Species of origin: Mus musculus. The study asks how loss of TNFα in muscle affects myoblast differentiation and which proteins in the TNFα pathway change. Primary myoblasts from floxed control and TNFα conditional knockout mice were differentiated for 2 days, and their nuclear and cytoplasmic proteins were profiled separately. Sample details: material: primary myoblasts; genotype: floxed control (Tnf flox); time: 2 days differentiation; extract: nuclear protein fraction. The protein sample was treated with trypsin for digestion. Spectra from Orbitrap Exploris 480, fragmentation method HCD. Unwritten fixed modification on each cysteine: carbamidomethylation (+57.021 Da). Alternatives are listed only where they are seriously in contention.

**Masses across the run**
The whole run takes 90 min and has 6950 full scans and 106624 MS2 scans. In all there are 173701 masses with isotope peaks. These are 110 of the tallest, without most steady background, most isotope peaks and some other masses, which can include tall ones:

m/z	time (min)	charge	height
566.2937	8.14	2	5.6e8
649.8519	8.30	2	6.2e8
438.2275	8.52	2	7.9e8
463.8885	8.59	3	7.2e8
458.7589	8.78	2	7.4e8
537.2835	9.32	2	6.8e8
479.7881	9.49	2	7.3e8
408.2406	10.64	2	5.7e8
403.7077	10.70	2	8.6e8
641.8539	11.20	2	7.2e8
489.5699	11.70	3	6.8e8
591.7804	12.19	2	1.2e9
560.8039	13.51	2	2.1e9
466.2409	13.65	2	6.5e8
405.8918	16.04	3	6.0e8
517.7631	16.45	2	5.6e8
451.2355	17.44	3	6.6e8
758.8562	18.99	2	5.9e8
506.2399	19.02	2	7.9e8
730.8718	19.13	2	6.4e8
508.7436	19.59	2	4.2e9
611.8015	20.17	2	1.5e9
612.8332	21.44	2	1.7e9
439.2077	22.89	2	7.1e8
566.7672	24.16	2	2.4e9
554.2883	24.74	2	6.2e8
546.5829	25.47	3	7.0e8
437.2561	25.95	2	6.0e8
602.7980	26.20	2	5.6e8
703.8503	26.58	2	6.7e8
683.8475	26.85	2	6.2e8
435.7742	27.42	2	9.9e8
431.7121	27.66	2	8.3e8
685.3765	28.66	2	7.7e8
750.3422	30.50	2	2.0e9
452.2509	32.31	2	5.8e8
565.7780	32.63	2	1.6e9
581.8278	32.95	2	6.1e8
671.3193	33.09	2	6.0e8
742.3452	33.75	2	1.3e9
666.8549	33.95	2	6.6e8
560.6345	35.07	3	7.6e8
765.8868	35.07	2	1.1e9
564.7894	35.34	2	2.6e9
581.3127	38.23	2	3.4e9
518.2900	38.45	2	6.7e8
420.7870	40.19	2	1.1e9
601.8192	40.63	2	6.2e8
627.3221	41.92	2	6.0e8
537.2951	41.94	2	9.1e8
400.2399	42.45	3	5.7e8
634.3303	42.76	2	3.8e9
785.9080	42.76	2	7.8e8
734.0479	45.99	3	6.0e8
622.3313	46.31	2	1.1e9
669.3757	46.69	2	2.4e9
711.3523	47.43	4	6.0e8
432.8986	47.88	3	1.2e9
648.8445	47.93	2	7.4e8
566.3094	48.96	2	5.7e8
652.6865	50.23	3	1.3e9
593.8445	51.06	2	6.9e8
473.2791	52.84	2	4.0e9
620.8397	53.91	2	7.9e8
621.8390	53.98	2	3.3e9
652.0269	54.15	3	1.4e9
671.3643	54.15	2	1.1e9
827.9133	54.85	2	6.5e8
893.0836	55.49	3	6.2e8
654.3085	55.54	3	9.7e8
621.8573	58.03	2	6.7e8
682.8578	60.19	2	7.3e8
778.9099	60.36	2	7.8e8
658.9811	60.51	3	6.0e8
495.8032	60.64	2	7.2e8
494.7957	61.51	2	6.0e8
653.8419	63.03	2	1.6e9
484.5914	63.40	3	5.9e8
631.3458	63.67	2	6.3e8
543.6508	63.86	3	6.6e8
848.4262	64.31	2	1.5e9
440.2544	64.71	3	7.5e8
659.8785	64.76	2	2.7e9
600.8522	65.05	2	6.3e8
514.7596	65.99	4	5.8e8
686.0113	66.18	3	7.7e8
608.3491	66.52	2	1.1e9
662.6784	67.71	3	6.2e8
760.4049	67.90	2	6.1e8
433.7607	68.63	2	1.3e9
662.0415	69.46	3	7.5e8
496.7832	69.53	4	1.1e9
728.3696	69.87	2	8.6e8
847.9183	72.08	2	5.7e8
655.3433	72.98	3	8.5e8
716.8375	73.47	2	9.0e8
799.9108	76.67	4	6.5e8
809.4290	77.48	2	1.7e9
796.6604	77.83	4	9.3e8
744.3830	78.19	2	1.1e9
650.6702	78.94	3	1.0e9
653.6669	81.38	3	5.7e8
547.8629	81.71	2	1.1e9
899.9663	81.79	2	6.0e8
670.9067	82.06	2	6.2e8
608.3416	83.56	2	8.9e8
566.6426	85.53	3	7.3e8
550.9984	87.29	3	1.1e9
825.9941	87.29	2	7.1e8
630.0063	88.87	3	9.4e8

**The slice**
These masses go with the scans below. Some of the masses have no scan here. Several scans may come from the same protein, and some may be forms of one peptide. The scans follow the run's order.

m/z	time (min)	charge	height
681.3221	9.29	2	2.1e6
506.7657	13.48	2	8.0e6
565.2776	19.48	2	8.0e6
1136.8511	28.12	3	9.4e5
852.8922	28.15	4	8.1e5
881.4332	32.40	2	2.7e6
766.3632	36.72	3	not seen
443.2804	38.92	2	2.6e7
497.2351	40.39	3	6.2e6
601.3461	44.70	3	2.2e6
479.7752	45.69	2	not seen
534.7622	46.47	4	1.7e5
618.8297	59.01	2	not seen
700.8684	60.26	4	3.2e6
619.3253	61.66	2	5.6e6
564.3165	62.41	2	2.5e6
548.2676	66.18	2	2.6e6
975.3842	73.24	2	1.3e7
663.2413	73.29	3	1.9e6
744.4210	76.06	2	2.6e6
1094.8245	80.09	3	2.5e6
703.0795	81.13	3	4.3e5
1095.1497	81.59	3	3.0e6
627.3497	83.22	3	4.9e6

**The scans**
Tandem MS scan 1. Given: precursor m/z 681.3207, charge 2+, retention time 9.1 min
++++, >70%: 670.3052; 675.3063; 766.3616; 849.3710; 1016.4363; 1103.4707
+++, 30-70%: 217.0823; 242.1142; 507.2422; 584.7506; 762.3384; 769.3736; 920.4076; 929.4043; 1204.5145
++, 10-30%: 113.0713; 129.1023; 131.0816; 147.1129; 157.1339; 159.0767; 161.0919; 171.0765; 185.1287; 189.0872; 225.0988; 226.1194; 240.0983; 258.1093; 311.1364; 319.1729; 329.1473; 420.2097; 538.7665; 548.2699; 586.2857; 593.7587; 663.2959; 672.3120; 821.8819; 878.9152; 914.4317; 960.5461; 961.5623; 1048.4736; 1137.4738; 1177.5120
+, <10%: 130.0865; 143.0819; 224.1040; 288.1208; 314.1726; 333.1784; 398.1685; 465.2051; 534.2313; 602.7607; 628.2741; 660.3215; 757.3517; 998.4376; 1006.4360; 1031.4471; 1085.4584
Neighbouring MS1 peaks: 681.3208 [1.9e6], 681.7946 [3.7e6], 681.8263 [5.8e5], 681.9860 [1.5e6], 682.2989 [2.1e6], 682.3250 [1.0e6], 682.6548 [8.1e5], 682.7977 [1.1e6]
Peak assignments: {"y3": 319.17, "y7": 675.31, "y8": 762.34, "y9": 849.37, "y10": 920.41, "y11": 1048.47, "y12": 1177.51, "b2": 185.13, "b3": 314.17, "y11-NH3": 1031.45, "b7-NH3": 670.31, "a2": 157.13, "precursor-H2O++": 672.31, "internal-PSG-H2O": 224.10, "internal-PSG": 242.11, "internal-EQA-H2O": 311.14, "internal-EQA": 329.15}
Top hit: ALEQASSPSGN[Deamidated]GSR
Estimated confidence: highly likely, 95%
From: Three-prime repair exonuclease 1 (Trex1, Q91XB0)

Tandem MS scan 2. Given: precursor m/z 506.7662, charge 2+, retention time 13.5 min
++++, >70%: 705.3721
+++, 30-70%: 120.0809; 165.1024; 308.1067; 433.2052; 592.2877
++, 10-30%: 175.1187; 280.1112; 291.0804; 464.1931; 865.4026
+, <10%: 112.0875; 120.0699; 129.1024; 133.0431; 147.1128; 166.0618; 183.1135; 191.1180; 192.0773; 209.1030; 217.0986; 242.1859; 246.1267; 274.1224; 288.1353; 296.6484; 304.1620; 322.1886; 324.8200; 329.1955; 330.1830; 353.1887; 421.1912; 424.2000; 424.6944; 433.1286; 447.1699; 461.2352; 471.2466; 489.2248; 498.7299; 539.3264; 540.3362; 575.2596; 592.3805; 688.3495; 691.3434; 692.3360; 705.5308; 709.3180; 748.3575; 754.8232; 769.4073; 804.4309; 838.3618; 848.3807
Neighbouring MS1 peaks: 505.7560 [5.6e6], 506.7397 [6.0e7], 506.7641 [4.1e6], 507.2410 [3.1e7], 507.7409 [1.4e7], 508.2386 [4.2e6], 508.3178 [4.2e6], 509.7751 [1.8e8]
Peak assignments: no ion series assigned
Top hit: unidentified
Several fragments fit a peptide of similar m/z: FCLKCER [z=2] - y1 175.12, y2 304.16, b2 308.11, b3 421.19, y3 464.19, y4 592.29, y5 705.37, b5 709.32, b6 838.36, y6 865.40

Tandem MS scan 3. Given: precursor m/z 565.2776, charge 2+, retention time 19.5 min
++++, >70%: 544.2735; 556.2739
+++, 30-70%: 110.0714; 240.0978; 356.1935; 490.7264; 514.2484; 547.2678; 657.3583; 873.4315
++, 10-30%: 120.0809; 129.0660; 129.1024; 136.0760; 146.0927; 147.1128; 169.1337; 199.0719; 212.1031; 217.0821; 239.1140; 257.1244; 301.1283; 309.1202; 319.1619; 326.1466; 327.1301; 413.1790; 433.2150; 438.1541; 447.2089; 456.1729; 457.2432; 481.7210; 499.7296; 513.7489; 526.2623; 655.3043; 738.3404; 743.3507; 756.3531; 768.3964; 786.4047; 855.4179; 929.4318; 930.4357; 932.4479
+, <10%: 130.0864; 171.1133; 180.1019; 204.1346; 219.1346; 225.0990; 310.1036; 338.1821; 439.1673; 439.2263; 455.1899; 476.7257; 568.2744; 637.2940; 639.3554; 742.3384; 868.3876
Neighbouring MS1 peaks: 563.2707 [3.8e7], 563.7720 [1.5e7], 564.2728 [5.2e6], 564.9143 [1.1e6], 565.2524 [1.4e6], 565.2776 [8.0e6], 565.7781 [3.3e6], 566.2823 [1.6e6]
Peak assignments: {"y2": 219.13, "y3": 356.19, "y4": 457.24, "y5": 544.27, "y6": 657.36, "y7": 786.40, "y8": 873.43, "b2": 257.12, "b9++": 499.73, "y3-H2O": 338.18, "y4-H2O": 439.23, "y5-H2O": 526.26, "y7-H2O": 768.40, "y8-H2O": 855.42, "b2-H2O": 239.11, "b2-NH3": 240.10, "b3-H2O": 326.15, "b3-NH3": 327.13, "b4-H2O": 455.19, "b4-NH3": 456.17, "b5-H2O": 568.27, "b6-H2O": 655.30, "b7-H2O": 756.35, "b8-H2O++": 447.21, "b9-H2O++": 490.73, "precursor-H2O++": 556.27, "internal-SE-H2O": 199.07, "internal-SE": 217.08, "internal-HS": 225.10, "internal-STHS": 413.18, "imm H": 110.07}
Top hit: QQSEISTHSI
Estimated confidence: almost certain, 99%
From: Ras GTPase-activating protein 3 (Rasa3, Q60790)

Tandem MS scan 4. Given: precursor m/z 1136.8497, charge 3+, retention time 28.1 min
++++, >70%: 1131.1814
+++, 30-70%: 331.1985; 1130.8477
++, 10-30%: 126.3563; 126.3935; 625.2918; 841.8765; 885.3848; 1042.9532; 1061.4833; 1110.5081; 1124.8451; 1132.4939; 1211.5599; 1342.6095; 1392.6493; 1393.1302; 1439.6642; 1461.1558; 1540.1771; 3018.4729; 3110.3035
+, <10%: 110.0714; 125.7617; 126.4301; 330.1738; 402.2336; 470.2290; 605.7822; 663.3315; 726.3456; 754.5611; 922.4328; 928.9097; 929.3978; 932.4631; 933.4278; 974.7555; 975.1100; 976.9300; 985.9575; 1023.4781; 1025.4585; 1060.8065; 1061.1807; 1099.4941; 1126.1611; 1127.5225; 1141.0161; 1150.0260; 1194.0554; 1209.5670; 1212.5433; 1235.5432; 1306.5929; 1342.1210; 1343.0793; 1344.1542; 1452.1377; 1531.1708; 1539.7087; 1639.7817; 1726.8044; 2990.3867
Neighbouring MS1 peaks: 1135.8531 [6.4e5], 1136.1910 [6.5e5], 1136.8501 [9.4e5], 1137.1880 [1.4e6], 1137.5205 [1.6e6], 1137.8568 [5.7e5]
Peak assignments: {"y3": 331.20, "y4": 402.23, "y7": 663.33, "y9": 922.43, "y10": 1023.48, "y11": 1110.51, "y12": 1211.56, "y14": 1439.66, "y16": 1639.78, "y17": 1726.80, "y25++": 1306.59, "y26++": 1342.12, "y27++": 1392.65, "y28++": 1461.16, "y30++": 1540.18, "y31+++": 1060.81, "b6": 625.29, "b7": 726.35, "b16++": 841.88, "b17++": 885.38, "b18++": 928.91, "b20++": 1042.95, "b21++": 1099.49, "b22++": 1150.03, "b5-H2O": 470.23, "b19-NH3++": 976.93, "b22-H2O++": 1141.02, "b24-NH3++": 1235.54, "b28-NH3++": 1452.14, "b30-NH3++": 1531.17, "precursor-H2O+++": 1130.85, "precursor-NH3+++": 1131.18, "imm H": 110.07}
Top hit: EVTSAHTAEETTSSNHSSLDLTSTCVSSSAPSK
Estimated confidence: almost certain, 99%
From: Forkhead box protein P1 (Foxp1, P58462)

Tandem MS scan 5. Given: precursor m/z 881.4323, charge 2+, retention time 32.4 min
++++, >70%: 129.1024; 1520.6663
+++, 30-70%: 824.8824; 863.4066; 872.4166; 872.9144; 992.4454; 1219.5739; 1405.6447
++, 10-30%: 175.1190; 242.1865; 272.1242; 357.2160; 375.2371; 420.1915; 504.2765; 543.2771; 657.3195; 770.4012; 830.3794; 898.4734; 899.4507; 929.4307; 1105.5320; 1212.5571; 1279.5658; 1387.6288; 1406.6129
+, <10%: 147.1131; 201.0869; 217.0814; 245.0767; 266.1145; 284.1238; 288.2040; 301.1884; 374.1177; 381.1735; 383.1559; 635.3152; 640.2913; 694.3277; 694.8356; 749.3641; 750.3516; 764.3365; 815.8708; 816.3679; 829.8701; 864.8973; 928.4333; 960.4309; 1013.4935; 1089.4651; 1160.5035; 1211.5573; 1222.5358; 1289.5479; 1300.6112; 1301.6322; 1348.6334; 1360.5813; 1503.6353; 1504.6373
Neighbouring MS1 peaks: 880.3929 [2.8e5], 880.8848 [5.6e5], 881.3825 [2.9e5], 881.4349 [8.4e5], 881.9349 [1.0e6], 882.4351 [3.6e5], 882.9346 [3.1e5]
Peak assignments: {"y1": 175.12, "y2": 288.20, "y3": 375.24, "y4": 504.28, "y5": 635.32, "y6": 749.36, "y7": 863.41, "y8": 992.45, "y9": 1105.53, "y10": 1219.57, "y11": 1348.63, "y12": 1405.64, "y13": 1520.67, "y14++": 824.88, "b2": 242.19, "b3": 357.22, "b5": 543.28, "b6": 657.32, "b7": 770.40, "b8": 899.45, "b9": 1013.49, "b12": 1387.63, "y12-H2O++": 694.33, "y13-NH3": 1503.64, "y14-H2O++": 815.87, "y14-NH3++": 816.37, "b6-NH3": 640.29, "precursor-H2O++": 872.42, "precursor-NH3++": 872.91, "internal-ES": 217.08, "y12-H2O++ isotope": 694.84, "y13-NH3 isotope": 1504.64}
Top hit: LKDGENLENNMESLR
Estimated confidence: highly likely, 90%
From: Ras GTPase-activating protein 3 (Rasa3, Q60790)

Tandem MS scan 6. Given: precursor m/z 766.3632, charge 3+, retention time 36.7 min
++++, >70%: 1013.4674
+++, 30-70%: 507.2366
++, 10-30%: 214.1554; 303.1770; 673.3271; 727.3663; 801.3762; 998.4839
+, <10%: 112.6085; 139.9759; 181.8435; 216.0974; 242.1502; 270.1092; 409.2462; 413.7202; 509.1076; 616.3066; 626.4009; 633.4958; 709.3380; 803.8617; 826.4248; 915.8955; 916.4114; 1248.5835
Peak assignments: {"y2": 303.18, "y5": 616.31, "y6": 673.33, "y9": 916.41, "y10": 1013.47, "y10++": 507.24, "b2": 242.15, "b7": 727.37, "b8": 826.42, "b10": 998.48, "b4-NH3": 409.25, "a2": 214.16, "internal-SQ": 216.10, "internal-PDG": 270.11}
Top hit: QILAADDVGDASQPDGAGPTDQR
Estimated confidence: highly likely, 90%
From: Zinc finger and BTB domain-containing protein 7A (Zbtb7a, O88939)

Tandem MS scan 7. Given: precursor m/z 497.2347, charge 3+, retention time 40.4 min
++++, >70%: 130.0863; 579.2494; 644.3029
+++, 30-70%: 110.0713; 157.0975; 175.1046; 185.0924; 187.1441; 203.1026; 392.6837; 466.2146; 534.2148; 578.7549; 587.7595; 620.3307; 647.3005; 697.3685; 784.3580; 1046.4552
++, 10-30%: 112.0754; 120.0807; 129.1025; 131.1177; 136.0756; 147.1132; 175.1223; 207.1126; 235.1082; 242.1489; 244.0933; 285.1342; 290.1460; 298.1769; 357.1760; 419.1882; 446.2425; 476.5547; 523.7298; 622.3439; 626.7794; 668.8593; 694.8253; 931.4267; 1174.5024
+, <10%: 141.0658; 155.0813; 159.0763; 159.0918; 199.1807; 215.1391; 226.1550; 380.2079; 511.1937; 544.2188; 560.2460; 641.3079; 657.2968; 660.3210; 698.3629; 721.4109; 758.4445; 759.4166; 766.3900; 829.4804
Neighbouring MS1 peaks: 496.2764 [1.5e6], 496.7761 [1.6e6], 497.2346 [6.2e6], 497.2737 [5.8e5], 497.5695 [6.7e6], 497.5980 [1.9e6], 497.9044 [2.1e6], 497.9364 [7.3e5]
Peak assignments: {"y2": 290.15, "y3": 419.19, "y4": 534.21, "y5": 647.30, "y6": 784.36, "y6++": 392.68, "y7": 931.43, "y7++": 466.21, "y8": 1046.46, "y8++": 523.73, "y9": 1174.50, "y9++": 587.76, "y10++": 644.30, "y11++": 694.83, "b2": 203.10, "y9-H2O++": 578.75, "y9-NH3++": 579.25, "b2-H2O": 185.09, "b3-H2O": 298.18, "internal-TL-CO": 187.14, "internal-TL": 215.14, "internal-LQ": 242.15, "internal-QD": 244.09, "internal-FH": 285.13, "internal-LQD": 357.18, "imm H": 110.07, "imm F": 120.08}
Top hit: TTLQDFHLDEDR
Estimated confidence: almost certain, 99%
From: Pigment epithelium-derived factor (Serpinf1, P97298)

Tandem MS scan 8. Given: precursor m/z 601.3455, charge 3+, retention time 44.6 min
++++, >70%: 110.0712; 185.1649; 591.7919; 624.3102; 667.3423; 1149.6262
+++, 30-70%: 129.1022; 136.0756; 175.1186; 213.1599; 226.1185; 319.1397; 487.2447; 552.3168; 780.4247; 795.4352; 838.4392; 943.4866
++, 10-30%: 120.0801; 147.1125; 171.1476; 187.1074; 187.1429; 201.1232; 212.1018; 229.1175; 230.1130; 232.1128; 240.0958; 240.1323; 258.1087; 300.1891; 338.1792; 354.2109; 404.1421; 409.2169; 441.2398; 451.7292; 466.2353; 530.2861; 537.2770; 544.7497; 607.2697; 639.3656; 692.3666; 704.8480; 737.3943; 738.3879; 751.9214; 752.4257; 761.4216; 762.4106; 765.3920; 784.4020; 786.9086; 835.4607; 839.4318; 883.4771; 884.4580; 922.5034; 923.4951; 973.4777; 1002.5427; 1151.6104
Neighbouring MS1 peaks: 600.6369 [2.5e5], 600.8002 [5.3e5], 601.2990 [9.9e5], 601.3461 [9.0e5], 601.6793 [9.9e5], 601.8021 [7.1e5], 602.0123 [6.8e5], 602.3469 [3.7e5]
Peak assignments: {"y1": 175.12, "y3": 466.24, "y4": 537.28, "y5": 624.31, "y6": 737.39, "y7": 838.44, "y10": 1149.63, "y11++": 639.37, "y13++": 751.92, "y14++": 795.44, "b2": 213.16, "b3": 300.19, "a2": 185.16, "internal-PQK": 354.21, "imm Y": 136.08, "y13++ isotope": 752.43}
Top hit: VLSPQKPTITLSAYQR
Estimated confidence: almost certain, 99%
From: Nuclear pore complex protein Nup88 (Nup88, Q8CEC0)
Likely co-fragmented peptide: QEYLDTLYR [z=2] - b2 258.11, y2 338.18, y4 552.32, y5 667.34, y6 780.42, y7 943.49

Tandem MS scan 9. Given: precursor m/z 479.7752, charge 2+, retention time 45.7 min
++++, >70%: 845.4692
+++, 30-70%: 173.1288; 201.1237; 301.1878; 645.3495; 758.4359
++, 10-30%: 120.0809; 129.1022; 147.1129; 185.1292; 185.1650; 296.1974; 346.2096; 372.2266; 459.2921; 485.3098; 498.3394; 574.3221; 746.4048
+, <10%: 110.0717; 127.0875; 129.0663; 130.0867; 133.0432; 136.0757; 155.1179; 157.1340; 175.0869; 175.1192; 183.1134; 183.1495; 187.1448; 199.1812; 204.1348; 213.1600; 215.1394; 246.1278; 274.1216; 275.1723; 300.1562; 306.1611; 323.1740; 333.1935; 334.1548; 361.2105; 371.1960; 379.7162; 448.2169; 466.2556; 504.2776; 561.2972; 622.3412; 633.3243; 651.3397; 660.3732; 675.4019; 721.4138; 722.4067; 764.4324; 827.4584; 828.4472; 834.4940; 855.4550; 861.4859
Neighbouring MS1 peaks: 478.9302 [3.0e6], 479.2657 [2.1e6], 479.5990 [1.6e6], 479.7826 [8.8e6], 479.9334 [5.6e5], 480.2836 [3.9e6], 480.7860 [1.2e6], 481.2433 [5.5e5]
Peak assignments: {"y1": 147.11, "y2": 204.13, "y3": 301.19, "y4": 372.23, "y5": 485.31, "y6++": 323.17, "y7++": 379.72, "b2": 201.12, "y1-H2O": 129.10, "y1-NH3": 130.09, "b2-H2O": 183.11, "b3-H2O": 296.20, "a2": 173.13, "internal-IA-CO": 157.13, "internal-IA": 185.13, "internal-LC-CO": 246.13, "internal-LC": 274.12, "imm C(cam)": 133.04}
Top hit: LSLCIAPGK
Estimated confidence: almost certain, 99%
From: Three-prime repair exonuclease 1 (Trex1, Q91XB0)
Likely co-fragmented peptide: ISLADIAQK [z=2] - y2 275.17, y3 346.21, y4 459.29, y5 574.32, y8 845.47

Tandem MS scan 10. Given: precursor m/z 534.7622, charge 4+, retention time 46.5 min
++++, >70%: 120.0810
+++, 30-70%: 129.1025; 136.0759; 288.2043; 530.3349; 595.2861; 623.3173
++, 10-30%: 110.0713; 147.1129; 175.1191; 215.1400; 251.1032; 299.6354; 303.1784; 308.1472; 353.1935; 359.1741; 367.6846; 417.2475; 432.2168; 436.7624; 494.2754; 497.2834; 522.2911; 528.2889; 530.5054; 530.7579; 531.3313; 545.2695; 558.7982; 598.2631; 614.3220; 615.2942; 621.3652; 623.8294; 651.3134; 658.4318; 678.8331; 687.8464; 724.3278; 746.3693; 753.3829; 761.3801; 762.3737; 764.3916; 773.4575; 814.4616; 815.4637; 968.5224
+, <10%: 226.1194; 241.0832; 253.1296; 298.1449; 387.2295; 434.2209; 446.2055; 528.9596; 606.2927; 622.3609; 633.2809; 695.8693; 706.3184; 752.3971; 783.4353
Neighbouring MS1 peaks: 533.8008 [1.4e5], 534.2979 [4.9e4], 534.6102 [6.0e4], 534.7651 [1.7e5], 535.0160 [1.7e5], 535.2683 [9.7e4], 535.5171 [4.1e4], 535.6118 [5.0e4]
Peak assignments: {"y1": 175.12, "y2": 288.20, "y3": 417.25, "y4": 530.33, "y5": 658.43, "y6": 773.46, "y6++": 387.23, "y7++": 436.76, "y8++": 494.28, "y9++": 558.80, "y10++": 623.32, "y11++": 687.85, "y12++": 761.38, "y14+++": 595.29, "b3": 353.19, "b5": 615.29, "b5++": 308.15, "b7++": 446.21, "y10-H2O++": 614.32, "y11-H2O++": 678.83, "b5-NH3": 598.26, "b5-NH3++": 299.64, "precursor-NH3++++": 530.51, "imm H": 110.07, "imm F": 120.08, "precursor-NH3++++ isotope": 530.76}
Top hit: KSHFDFEEEDVDKLEIR
Estimated confidence: almost certain, 99%
From: Ras GTPase-activating protein 3 (Rasa3, Q60790)

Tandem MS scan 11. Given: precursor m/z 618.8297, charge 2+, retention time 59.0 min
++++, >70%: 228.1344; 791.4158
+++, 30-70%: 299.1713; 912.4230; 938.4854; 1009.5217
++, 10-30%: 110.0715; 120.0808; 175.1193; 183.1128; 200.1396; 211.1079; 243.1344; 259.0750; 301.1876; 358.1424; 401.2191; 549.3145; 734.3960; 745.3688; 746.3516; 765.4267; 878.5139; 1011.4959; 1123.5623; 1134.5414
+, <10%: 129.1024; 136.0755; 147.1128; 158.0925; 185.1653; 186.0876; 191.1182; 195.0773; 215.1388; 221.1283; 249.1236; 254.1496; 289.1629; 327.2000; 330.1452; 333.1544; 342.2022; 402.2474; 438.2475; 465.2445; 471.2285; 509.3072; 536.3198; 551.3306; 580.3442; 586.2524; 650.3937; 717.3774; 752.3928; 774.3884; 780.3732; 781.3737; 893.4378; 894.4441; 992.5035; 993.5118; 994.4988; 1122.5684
Peak assignments: {"y1": 175.12, "y2": 289.16, "y3": 402.25, "y4": 549.31, "y6": 734.40, "y7": 791.42, "y8": 938.49, "y9": 1009.52, "y10": 1123.56, "b2": 228.13, "b3": 299.17, "y1-NH3": 158.09, "y7-NH3": 774.39, "y9-NH3": 992.50, "b2-NH3": 211.11, "a2": 200.14, "internal-NA": 186.09, "internal-NAF": 333.15, "imm F": 120.08}
Top hit: LNAFGNAFLNR
Estimated confidence: almost certain, 99%
From: EH domain-containing protein 1 (Ehd1, Q9WVK4) (or a close relative)
Likely co-fragmented peptide: NLVCTDLFTR [z=2] - b3 327.20, y4 536.32, y6 752.39, y7 912.42, y8 1011.50

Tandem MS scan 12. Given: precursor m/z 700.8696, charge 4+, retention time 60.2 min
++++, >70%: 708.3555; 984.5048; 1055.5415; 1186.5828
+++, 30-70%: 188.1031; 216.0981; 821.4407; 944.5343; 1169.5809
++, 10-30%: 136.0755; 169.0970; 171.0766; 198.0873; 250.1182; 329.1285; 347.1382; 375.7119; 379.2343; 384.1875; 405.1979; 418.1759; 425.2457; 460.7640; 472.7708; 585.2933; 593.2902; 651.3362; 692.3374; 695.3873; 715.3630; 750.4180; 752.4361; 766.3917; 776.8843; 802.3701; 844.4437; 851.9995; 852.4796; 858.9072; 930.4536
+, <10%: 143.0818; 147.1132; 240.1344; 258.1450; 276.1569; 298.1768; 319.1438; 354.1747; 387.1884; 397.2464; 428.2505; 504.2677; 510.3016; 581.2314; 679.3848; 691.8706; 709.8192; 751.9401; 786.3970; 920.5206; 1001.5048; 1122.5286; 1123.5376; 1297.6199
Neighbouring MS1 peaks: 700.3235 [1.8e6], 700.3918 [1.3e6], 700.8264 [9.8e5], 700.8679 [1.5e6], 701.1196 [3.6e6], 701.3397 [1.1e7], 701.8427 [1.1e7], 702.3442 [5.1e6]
Peak assignments: {"y1": 147.11, "y2": 276.16, "y3": 405.20, "y7": 715.36, "y8": 786.40, "y10": 930.45, "y13": 1169.58, "y13++": 585.29, "y18++": 776.88, "b3": 298.18, "b4": 397.25, "b8": 679.38, "b9": 750.42, "b11": 920.52, "y2-H2O": 258.15, "y3-H2O": 387.19, "b4-H2O": 379.23}
Top hit: [Delta:H(2)C(2)]-LASVPAGGAVAVSAAPGSAAPAAGSAPAAAEEK
Estimated confidence: less likely, 25%
Lower-ranked matches: something else, more likely than not, 75%
From: Large ribosomal subunit protein P2 (Rplp2, P99027), if the peptide is right

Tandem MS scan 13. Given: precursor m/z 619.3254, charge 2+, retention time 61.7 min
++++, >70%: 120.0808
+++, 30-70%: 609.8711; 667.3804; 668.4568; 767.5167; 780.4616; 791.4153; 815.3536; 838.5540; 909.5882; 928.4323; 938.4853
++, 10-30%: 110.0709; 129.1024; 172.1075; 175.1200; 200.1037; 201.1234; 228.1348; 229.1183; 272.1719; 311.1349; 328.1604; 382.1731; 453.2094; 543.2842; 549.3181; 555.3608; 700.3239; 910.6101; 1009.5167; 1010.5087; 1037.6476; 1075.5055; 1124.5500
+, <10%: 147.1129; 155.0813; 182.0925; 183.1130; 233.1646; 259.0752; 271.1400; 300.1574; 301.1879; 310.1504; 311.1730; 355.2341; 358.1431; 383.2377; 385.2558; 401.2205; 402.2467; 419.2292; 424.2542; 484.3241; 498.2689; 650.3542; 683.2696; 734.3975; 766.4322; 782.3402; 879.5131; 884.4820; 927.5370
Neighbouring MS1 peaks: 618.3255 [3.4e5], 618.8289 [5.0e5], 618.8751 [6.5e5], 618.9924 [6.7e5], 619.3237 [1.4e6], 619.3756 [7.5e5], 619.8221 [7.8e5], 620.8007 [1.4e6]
Relative to scan 11, the neutral mass is about 0.99 Da heavier. Shared peaks include that scan's y1, y3, y4, y6, y7, y8 and y9. Moved by the same mass: scan 11's b2 to 229.12, b3 to 300.16, y10 to 1124.55.
Peak assignments: {"y1": 175.12, "y3": 402.25, "y4": 549.32, "y6": 734.40, "y7": 791.42, "y8": 938.49, "y9": 1009.52, "y10": 1124.55, "b2": 229.12, "b3": 300.16, "a2": 201.12, "imm F": 120.08}
Top hit: LN[Deamidated]AFGNAFLNR
Estimated confidence: highly likely, 85%
Lower-ranked matches: something else, less likely, 15%
From: EH domain-containing protein 1 (Ehd1, Q9WVK4) (or a close relative)

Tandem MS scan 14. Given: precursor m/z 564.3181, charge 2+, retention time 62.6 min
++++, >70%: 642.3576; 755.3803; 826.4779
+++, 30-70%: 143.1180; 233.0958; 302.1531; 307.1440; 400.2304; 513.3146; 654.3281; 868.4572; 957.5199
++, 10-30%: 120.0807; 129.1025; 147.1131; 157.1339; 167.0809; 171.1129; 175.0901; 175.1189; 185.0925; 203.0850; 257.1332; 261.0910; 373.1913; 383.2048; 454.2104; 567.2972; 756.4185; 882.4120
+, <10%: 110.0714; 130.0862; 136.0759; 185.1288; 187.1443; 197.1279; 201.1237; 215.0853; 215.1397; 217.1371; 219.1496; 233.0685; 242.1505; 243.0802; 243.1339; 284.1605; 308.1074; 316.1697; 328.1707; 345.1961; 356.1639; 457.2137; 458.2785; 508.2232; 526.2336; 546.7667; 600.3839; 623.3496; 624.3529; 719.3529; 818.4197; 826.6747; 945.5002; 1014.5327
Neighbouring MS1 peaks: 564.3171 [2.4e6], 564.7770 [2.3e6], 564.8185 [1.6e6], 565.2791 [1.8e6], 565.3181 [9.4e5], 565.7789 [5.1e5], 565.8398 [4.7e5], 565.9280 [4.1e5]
Peak assignments: {"y1": 175.12, "y3": 400.23, "y4": 513.31, "y5": 642.36, "y7": 826.48, "y8": 957.52, "b2": 171.11, "b3": 302.15, "b4": 373.19, "y3-NH3": 383.20, "y5-H2O": 624.35, "a2": 143.12, "a4": 345.20, "internal-LMA": 316.17}
Top hit: GLMALELPQR
Estimated confidence: almost certain, 99%
From: Nuclear pore complex protein Nup88 (Nup88, Q8CEC0)
Likely co-fragmented peptide: EMITSLFCK [z=2] - y1 147.11, b2 261.09, y2 307.14, y3 454.21, y4 567.30, y5 654.33, y6 755.38, y7 868.46

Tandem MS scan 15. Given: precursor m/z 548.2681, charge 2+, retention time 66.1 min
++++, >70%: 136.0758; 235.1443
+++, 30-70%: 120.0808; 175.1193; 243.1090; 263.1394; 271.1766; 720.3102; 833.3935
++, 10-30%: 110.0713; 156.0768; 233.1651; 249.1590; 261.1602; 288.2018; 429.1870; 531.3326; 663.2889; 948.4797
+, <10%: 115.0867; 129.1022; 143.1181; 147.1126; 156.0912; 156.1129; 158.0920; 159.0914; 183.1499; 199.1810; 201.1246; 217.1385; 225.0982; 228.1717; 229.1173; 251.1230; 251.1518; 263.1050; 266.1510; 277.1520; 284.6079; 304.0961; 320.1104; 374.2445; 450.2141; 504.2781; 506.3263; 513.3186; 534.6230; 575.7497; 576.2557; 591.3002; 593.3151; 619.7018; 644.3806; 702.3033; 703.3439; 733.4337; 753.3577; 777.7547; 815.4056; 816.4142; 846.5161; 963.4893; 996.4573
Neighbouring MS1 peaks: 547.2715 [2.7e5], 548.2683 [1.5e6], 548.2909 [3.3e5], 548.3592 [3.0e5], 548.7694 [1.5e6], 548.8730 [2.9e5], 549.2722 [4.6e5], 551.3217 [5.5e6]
Peak assignments: {"y1": 156.08, "y2": 243.11, "y3": 429.19, "y4": 576.26, "y5": 663.29, "y6": 720.31, "y7": 833.39, "y8": 996.46, "b2": 263.14, "y2-H2O": 225.10, "y6-H2O": 702.30, "a2": 235.14, "imm H": 110.07, "imm F": 120.08, "imm Y": 136.08, "imm W": 159.09}
Top hit: VYIGSFWSH
Estimated confidence: almost certain, 99%
From: EH domain-containing protein 1 (Ehd1, Q9WVK4) (or a close relative)

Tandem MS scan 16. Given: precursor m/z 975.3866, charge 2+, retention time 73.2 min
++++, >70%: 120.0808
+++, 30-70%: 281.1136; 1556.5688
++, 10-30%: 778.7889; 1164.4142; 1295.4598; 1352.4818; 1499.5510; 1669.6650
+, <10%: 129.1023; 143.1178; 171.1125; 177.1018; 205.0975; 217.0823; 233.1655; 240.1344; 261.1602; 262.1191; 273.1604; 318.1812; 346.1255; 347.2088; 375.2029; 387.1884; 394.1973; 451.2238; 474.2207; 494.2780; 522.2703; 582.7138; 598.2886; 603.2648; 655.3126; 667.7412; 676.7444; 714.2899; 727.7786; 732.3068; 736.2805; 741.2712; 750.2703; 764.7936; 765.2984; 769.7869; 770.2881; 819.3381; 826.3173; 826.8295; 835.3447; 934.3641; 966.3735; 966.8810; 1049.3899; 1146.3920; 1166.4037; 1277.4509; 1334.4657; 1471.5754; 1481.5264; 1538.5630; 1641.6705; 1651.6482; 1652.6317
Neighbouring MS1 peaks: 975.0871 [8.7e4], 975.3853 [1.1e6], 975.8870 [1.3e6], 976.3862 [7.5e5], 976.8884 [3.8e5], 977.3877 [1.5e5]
Peak assignments: {"y2": 281.11, "y3": 394.20, "y4": 451.22, "y5": 598.29, "y6": 655.31, "b3": 387.19, "b4": 474.22, "b5": 603.26, "b6": 732.31, "b7": 819.34, "b8": 934.36, "b9": 1049.39, "b10": 1164.41, "b10++": 582.71, "b11": 1295.46, "b12": 1352.48, "b12++": 676.74, "b13": 1499.55, "b14": 1556.57, "b14++": 778.79, "b15": 1669.67, "b2-H2O": 240.13, "b6-H2O": 714.29, "b11-H2O": 1277.45, "b12-H2O": 1334.47, "b12-H2O++": 667.74, "b13-H2O++": 741.27, "b14-H2O": 1538.56, "b14-H2O++": 769.79, "b15-H2O": 1651.65, "b15-NH3": 1652.63, "a15": 1641.67, "precursor-H2O++": 966.37, "internal-GL-CO": 143.12, "internal-GL": 171.11, "internal-GF-CO": 177.10, "internal-GF": 205.10, "internal-ES": 217.08, "internal-LF-CO": 233.17, "internal-LF": 261.16, "internal-GFG": 262.12, "internal-FGL": 318.18, "internal-EES": 346.13, "internal-GFGL": 375.20, "imm F": 120.08, "b14-H2O++ isotope": 770.29, "precursor-H2O++ isotope": 966.88}
Top hit: KEESEESDDDMGFGLFD
Estimated confidence: almost certain, 99%
From: Large ribosomal subunit protein P2 (Rplp2, P99027)

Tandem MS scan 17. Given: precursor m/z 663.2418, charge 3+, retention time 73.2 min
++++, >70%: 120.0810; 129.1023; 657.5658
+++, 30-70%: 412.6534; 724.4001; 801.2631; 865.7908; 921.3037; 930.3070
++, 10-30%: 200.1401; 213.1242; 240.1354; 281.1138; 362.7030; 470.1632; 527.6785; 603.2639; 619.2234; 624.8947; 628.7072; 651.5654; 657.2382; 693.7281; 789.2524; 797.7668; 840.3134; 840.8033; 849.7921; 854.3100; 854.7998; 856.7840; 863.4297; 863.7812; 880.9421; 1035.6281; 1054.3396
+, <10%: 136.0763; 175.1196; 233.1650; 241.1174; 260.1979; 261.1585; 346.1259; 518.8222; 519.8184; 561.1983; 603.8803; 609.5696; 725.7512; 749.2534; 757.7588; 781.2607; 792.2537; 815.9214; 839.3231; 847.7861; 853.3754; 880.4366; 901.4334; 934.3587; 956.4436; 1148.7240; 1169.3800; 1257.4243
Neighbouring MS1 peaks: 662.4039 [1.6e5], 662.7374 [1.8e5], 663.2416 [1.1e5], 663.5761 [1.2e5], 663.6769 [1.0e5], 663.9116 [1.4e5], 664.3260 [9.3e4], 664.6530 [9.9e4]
Peak assignments: {"y2": 281.11, "y9": 1054.34, "y10": 1169.38, "b5": 603.26, "b8": 934.36, "b14++": 797.77, "b15++": 854.31, "y8-H2O": 921.30, "b2-H2O": 240.14, "b2-NH3": 241.12, "b14-NH3++": 789.25, "precursor-H2O+++": 657.24, "precursor-NH3+++": 657.57, "internal-EES": 346.13, "imm F": 120.08}
Top hit: KEESEESDDDMGFGLFD, carrying a calcium ion in place of two protons (+37.947 Da) at an undetermined site
Estimated confidence: about even, 40%
Lower-ranked matches: something else, about even, 60%
From: Large ribosomal subunit protein P2 (Rplp2, P99027), if the peptide is right

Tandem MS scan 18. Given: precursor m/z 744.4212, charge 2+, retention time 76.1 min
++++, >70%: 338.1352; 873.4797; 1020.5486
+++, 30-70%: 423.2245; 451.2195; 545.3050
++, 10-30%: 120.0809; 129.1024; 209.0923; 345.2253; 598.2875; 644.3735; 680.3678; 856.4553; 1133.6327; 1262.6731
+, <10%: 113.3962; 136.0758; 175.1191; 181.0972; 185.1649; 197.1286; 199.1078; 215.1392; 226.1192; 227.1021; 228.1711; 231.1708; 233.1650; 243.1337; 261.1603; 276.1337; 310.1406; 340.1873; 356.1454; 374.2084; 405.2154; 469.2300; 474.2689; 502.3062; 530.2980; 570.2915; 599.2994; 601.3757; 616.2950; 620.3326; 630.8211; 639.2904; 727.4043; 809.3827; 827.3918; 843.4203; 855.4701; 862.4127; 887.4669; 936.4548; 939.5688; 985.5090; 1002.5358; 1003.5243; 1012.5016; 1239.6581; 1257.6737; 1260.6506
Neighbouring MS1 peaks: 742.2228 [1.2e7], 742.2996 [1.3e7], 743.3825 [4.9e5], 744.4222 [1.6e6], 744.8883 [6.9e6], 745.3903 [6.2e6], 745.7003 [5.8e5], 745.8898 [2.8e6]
Peak assignments: {"y1": 175.12, "y3": 345.23, "y4": 474.27, "y5": 545.31, "y6": 644.37, "y8": 873.48, "y9": 1020.55, "y10": 1133.63, "b2": 227.10, "y7-H2O": 727.40, "y8-H2O": 855.47, "y8-NH3": 856.46, "y9-H2O": 1002.54, "y9-NH3": 1003.52, "b2-H2O": 209.09, "a2": 199.11, "internal-LF-CO": 233.17, "internal-LF": 261.16, "internal-FQ": 276.13, "imm F": 120.08}
Top hit: EPKLFQTVAEGLR
Estimated confidence: highly likely, 90%
From: a variant or close relative of EH domain-containing protein 1 (Ehd1, Q9WVK4)

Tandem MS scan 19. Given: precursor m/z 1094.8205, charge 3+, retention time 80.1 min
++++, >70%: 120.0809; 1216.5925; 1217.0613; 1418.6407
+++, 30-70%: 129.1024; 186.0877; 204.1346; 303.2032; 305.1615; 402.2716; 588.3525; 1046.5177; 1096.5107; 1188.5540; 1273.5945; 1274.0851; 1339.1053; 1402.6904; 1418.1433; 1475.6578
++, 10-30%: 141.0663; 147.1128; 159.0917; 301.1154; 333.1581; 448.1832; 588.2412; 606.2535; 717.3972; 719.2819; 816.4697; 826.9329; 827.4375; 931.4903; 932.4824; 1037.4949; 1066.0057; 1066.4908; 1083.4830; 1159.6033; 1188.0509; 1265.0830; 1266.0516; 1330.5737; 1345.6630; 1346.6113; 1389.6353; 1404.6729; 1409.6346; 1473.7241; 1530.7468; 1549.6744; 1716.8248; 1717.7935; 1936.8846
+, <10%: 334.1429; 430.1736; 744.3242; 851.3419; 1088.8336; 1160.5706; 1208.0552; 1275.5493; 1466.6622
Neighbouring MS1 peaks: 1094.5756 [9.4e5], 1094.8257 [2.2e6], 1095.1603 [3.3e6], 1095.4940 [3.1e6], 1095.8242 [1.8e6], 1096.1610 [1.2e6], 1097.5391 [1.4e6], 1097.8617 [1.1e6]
Peak assignments: {"y1": 147.11, "y2": 204.13, "y3": 303.20, "y4": 402.27, "y5": 588.35, "y6": 717.40, "y7": 816.47, "y8": 931.49, "y9": 1046.52, "y10": 1159.60, "y12": 1345.66, "y13": 1402.69, "y14": 1473.72, "y15": 1530.75, "y17": 1716.82, "y19": 1936.88, "y23++": 1188.05, "y25++": 1273.59, "y26++": 1339.11, "y27++": 1389.64, "y28++": 1418.14, "y29++": 1475.66, "b3": 186.09, "b4": 333.16, "b5": 448.18, "b7": 606.25, "b9": 851.34, "y1-H2O": 129.10, "y24-NH3++": 1208.06, "y25-NH3++": 1265.08, "y28-NH3++": 1409.63, "y29-H2O++": 1466.66, "b5-H2O": 430.17, "b7-H2O": 588.24, "b8-H2O": 719.28, "a4": 305.16, "internal-AFD": 334.14, "imm F": 120.08, "imm W": 159.09, "y23++ isotope": 1188.55, "y25++ isotope": 1274.09, "y28++ isotope": 1418.64}
Top hit: GGAFDGTMNGPFGHGYGEGAGEGIDDVEWVVGK
Estimated confidence: almost certain, 99%
From: EH domain-containing protein 1 (Ehd1, Q9WVK4)

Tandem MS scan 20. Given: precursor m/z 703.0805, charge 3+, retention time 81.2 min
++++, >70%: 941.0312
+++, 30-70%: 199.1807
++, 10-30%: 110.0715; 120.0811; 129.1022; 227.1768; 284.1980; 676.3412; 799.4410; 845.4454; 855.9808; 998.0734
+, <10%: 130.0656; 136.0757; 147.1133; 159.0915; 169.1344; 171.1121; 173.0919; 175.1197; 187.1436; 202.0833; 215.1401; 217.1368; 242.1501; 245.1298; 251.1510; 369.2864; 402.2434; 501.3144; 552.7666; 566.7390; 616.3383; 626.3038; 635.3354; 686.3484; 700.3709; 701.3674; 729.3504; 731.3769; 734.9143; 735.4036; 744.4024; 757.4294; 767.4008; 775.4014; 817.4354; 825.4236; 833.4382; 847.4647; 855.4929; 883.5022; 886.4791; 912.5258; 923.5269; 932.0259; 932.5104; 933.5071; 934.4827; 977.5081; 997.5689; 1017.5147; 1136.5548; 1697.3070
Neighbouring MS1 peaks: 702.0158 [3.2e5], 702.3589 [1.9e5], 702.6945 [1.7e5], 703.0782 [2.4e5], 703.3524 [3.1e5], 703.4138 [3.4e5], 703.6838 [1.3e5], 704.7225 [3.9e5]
Peak assignments: {"y1": 175.12, "y3": 402.24, "y4": 501.31, "y5": 616.34, "y6": 744.40, "y7": 845.45, "y13++": 734.91, "y14++": 799.44, "y15++": 855.98, "y16++": 912.53, "y17++": 941.03, "y18++": 997.57, "b2": 227.18, "b3": 284.20, "y15-NH3++": 847.46, "y17-H2O++": 932.03, "y17-NH3++": 932.51, "a2": 199.18, "internal-LG": 171.11, "internal-LT-CO": 187.14, "internal-LT": 215.14, "y18++ isotope": 998.07}
Top hit: LLGLLERPGLSLTQDVLNR
Estimated confidence: almost certain, 99%
From: Nondiscriminating glutamyl-tRNA synthetase EARS2, mitochondrial (Ears2, Q9CXJ1)

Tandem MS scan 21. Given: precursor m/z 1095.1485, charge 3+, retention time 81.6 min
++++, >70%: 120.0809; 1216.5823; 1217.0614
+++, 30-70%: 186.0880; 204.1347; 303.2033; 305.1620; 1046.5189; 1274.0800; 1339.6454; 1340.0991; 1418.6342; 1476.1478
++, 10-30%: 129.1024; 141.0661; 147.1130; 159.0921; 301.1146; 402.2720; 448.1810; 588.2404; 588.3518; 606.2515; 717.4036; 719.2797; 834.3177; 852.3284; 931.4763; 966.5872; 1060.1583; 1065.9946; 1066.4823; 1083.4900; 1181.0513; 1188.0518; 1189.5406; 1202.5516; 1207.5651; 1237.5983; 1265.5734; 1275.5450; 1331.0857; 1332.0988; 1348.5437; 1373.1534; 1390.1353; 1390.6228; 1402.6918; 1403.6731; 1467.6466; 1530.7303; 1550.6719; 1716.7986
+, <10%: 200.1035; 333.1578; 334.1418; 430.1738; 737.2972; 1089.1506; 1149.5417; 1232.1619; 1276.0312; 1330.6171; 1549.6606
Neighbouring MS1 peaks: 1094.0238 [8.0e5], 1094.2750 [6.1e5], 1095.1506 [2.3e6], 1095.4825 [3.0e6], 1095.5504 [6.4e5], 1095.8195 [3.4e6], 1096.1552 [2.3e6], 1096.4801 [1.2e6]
Compared with scan 19, the neutral mass is about 0.98 Da heavier. Shared peaks include scan 19's y5, y6, y8, y9, y13, y15, y17 and y23++. Moved by the same mass, divided by the ion's charge: scan 19's b9 to 852.33, y25++ to 1274.08, y27++ to 1390.14, y28++ to 1418.63, y29++ to 1476.15.
Peak assignments: {"y1": 147.11, "y2": 204.13, "y3": 303.20, "y4": 402.27, "y5": 588.35, "y6": 717.40, "y8": 931.48, "y9": 1046.52, "y13": 1402.69, "y15": 1530.73, "y17": 1716.80, "y21++": 1065.99, "y23++": 1188.05, "y24++": 1216.58, "y25++": 1274.08, "y27++": 1390.14, "y28++": 1418.63, "y29++": 1476.15, "y30++": 1549.66, "b3": 186.09, "b4": 333.16, "b5": 448.18, "b7": 606.25, "b8": 737.30, "b9": 852.33, "b28++": 1348.54, "y1-H2O": 129.10, "y24-H2O++": 1207.57, "y25-NH3++": 1265.57, "y26-NH3++": 1331.09, "y29-NH3++": 1467.65, "b5-H2O": 430.17, "b7-H2O": 588.24, "b8-H2O": 719.28, "b9-H2O": 834.32, "a4": 305.16, "precursor-H2O+++": 1089.15, "internal-AFD": 334.14, "imm F": 120.08, "imm W": 159.09}
Top hit: GGAFDGTMN[Deamidated]GPFGHGYGEGAGEGIDDVEWVVGK
Estimated confidence: almost certain, 98%
From: EH domain-containing protein 1 (Ehd1, Q9WVK4)

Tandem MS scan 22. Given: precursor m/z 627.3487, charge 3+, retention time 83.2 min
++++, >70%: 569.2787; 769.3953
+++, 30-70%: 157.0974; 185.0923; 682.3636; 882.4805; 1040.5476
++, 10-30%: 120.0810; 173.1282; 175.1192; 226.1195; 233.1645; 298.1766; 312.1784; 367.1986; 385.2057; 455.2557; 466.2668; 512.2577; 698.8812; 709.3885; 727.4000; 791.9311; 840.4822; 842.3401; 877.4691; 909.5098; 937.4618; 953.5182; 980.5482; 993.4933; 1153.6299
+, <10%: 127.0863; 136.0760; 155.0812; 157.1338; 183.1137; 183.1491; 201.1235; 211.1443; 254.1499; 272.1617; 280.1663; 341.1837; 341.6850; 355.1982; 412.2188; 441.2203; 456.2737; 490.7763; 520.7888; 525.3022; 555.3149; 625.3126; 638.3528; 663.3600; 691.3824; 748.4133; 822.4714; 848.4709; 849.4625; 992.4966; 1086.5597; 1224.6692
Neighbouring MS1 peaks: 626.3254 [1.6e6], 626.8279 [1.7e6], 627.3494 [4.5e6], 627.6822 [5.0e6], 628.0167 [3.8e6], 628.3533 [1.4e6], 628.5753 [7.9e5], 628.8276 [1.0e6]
Peak assignments: {"y1": 175.12, "y2": 312.18, "y3": 441.22, "y4": 512.26, "y5": 569.28, "y6": 682.36, "y6++": 341.69, "y7": 769.40, "y8": 882.48, "y9": 953.52, "y10": 1040.55, "y11": 1153.63, "y12": 1224.67, "y13++": 663.36, "y14++": 698.88, "y15++": 748.41, "y16++": 791.93, "y17++": 848.47, "b2": 185.09, "b3": 298.18, "b4": 385.21, "b6": 555.31, "b8": 727.40, "b9": 840.48, "b3-H2O": 280.17, "b4-H2O": 367.20, "b5-H2O": 466.27, "b7-H2O": 638.35, "b8-H2O": 709.39, "b9-H2O": 822.47, "b10-H2O": 909.51, "b11-H2O": 980.55, "a2": 157.10, "internal-LS-CO": 173.13, "internal-LS-H2O": 183.11, "internal-PL-CO": 183.15, "internal-LS": 201.12, "internal-PL": 211.14, "internal-VAT-H2O": 254.15, "internal-VAT": 272.16}
Top hit: SPLSVATALSALSLGAEHR
Estimated confidence: almost certain, 99%
From: Pigment epithelium-derived factor (Serpinf1, P97298)

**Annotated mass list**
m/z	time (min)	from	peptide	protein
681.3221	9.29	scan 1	ALEQASSPSGN[Deamidated]GSR	Trex1
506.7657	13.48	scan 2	unlabelled	-
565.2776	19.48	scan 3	QQSEISTHSI	Rasa3
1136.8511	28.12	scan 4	EVTSAHTAEETTSSNHSSLDLTSTCVSSSAPSK	Foxp1
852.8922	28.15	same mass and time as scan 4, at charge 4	EVTSAHTAEETTSSNHSSLDLTSTCVSSSAPSK	Foxp1
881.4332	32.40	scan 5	LKDGENLENNMESLR	Rasa3
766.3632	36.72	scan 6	QILAADDVGDASQPDGAGPTDQR	Zbtb7a
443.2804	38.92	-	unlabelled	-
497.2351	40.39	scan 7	TTLQDFHLDEDR	Serpinf1
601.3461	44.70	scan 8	VLSPQKPTITLSAYQR	Nup88
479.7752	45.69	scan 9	LSLCIAPGK	Trex1
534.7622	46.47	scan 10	KSHFDFEEEDVDKLEIR	Rasa3
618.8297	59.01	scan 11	LNAFGNAFLNR	Ehd1 (or a close relative)
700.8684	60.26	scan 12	[Delta:H(2)C(2)]-LASVPAGGAVAVSAAPGSAAPAAGSAPAAAEEK (only a guess)	Rplp2, if the peptide is right
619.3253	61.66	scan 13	LN[Deamidated]AFGNAFLNR	Ehd1 (or a close relative)
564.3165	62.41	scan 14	GLMALELPQR	Nup88
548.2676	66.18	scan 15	VYIGSFWSH	Ehd1 (or a close relative)
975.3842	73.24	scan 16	KEESEESDDDMGFGLFD	Rplp2
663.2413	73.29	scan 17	KEESEESDDDMGFGLFD + a calcium ion in place of two protons (+37.947 Da) (site open) (only a guess)	Rplp2, if the peptide is right
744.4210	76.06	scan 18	EPKLFQTVAEGLR	a variant or close relative of Ehd1
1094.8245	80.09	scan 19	GGAFDGTMNGPFGHGYGEGAGEGIDDVEWVVGK	Ehd1
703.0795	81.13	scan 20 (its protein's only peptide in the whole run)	LLGLLERPGLSLTQDVLNR	Ears2 (rests on one peptide)
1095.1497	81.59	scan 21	GGAFDGTMN[Deamidated]GPFGHGYGEGAGEGIDDVEWVVGK	Ehd1
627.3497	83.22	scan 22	SPLSVATALSALSLGAEHR	Serpinf1

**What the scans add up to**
- Scans 1 and 9: 2 peptides of Three-prime repair exonuclease 1 (Trex1, Q91XB0). These scans cover residues 67-75 and 161-174 of its 314 residues.
- Scans 3, 5 and 10: 3 peptides of Ras GTPase-activating protein 3 (Rasa3, Q60790). These scans cover residues 211-227, 417-431 and 825-834 of its 834 residues.
- Scans 7 and 22: 2 peptides of Pigment epithelium-derived factor (Serpinf1, P97298). These scans cover residues 80-98 and 225-236 of its 417 residues.
- Scans 8 and 14: 2 peptides of Nuclear pore complex protein Nup88 (Nup88, Q8CEC0). These scans cover residues 132-141 and 708-723 of its 753 residues.
- Scans 11, 13, 15, 18, 19 and 21: 4 peptides of EH domain-containing protein 1 (Ehd1, Q9WVK4) or of its close relatives.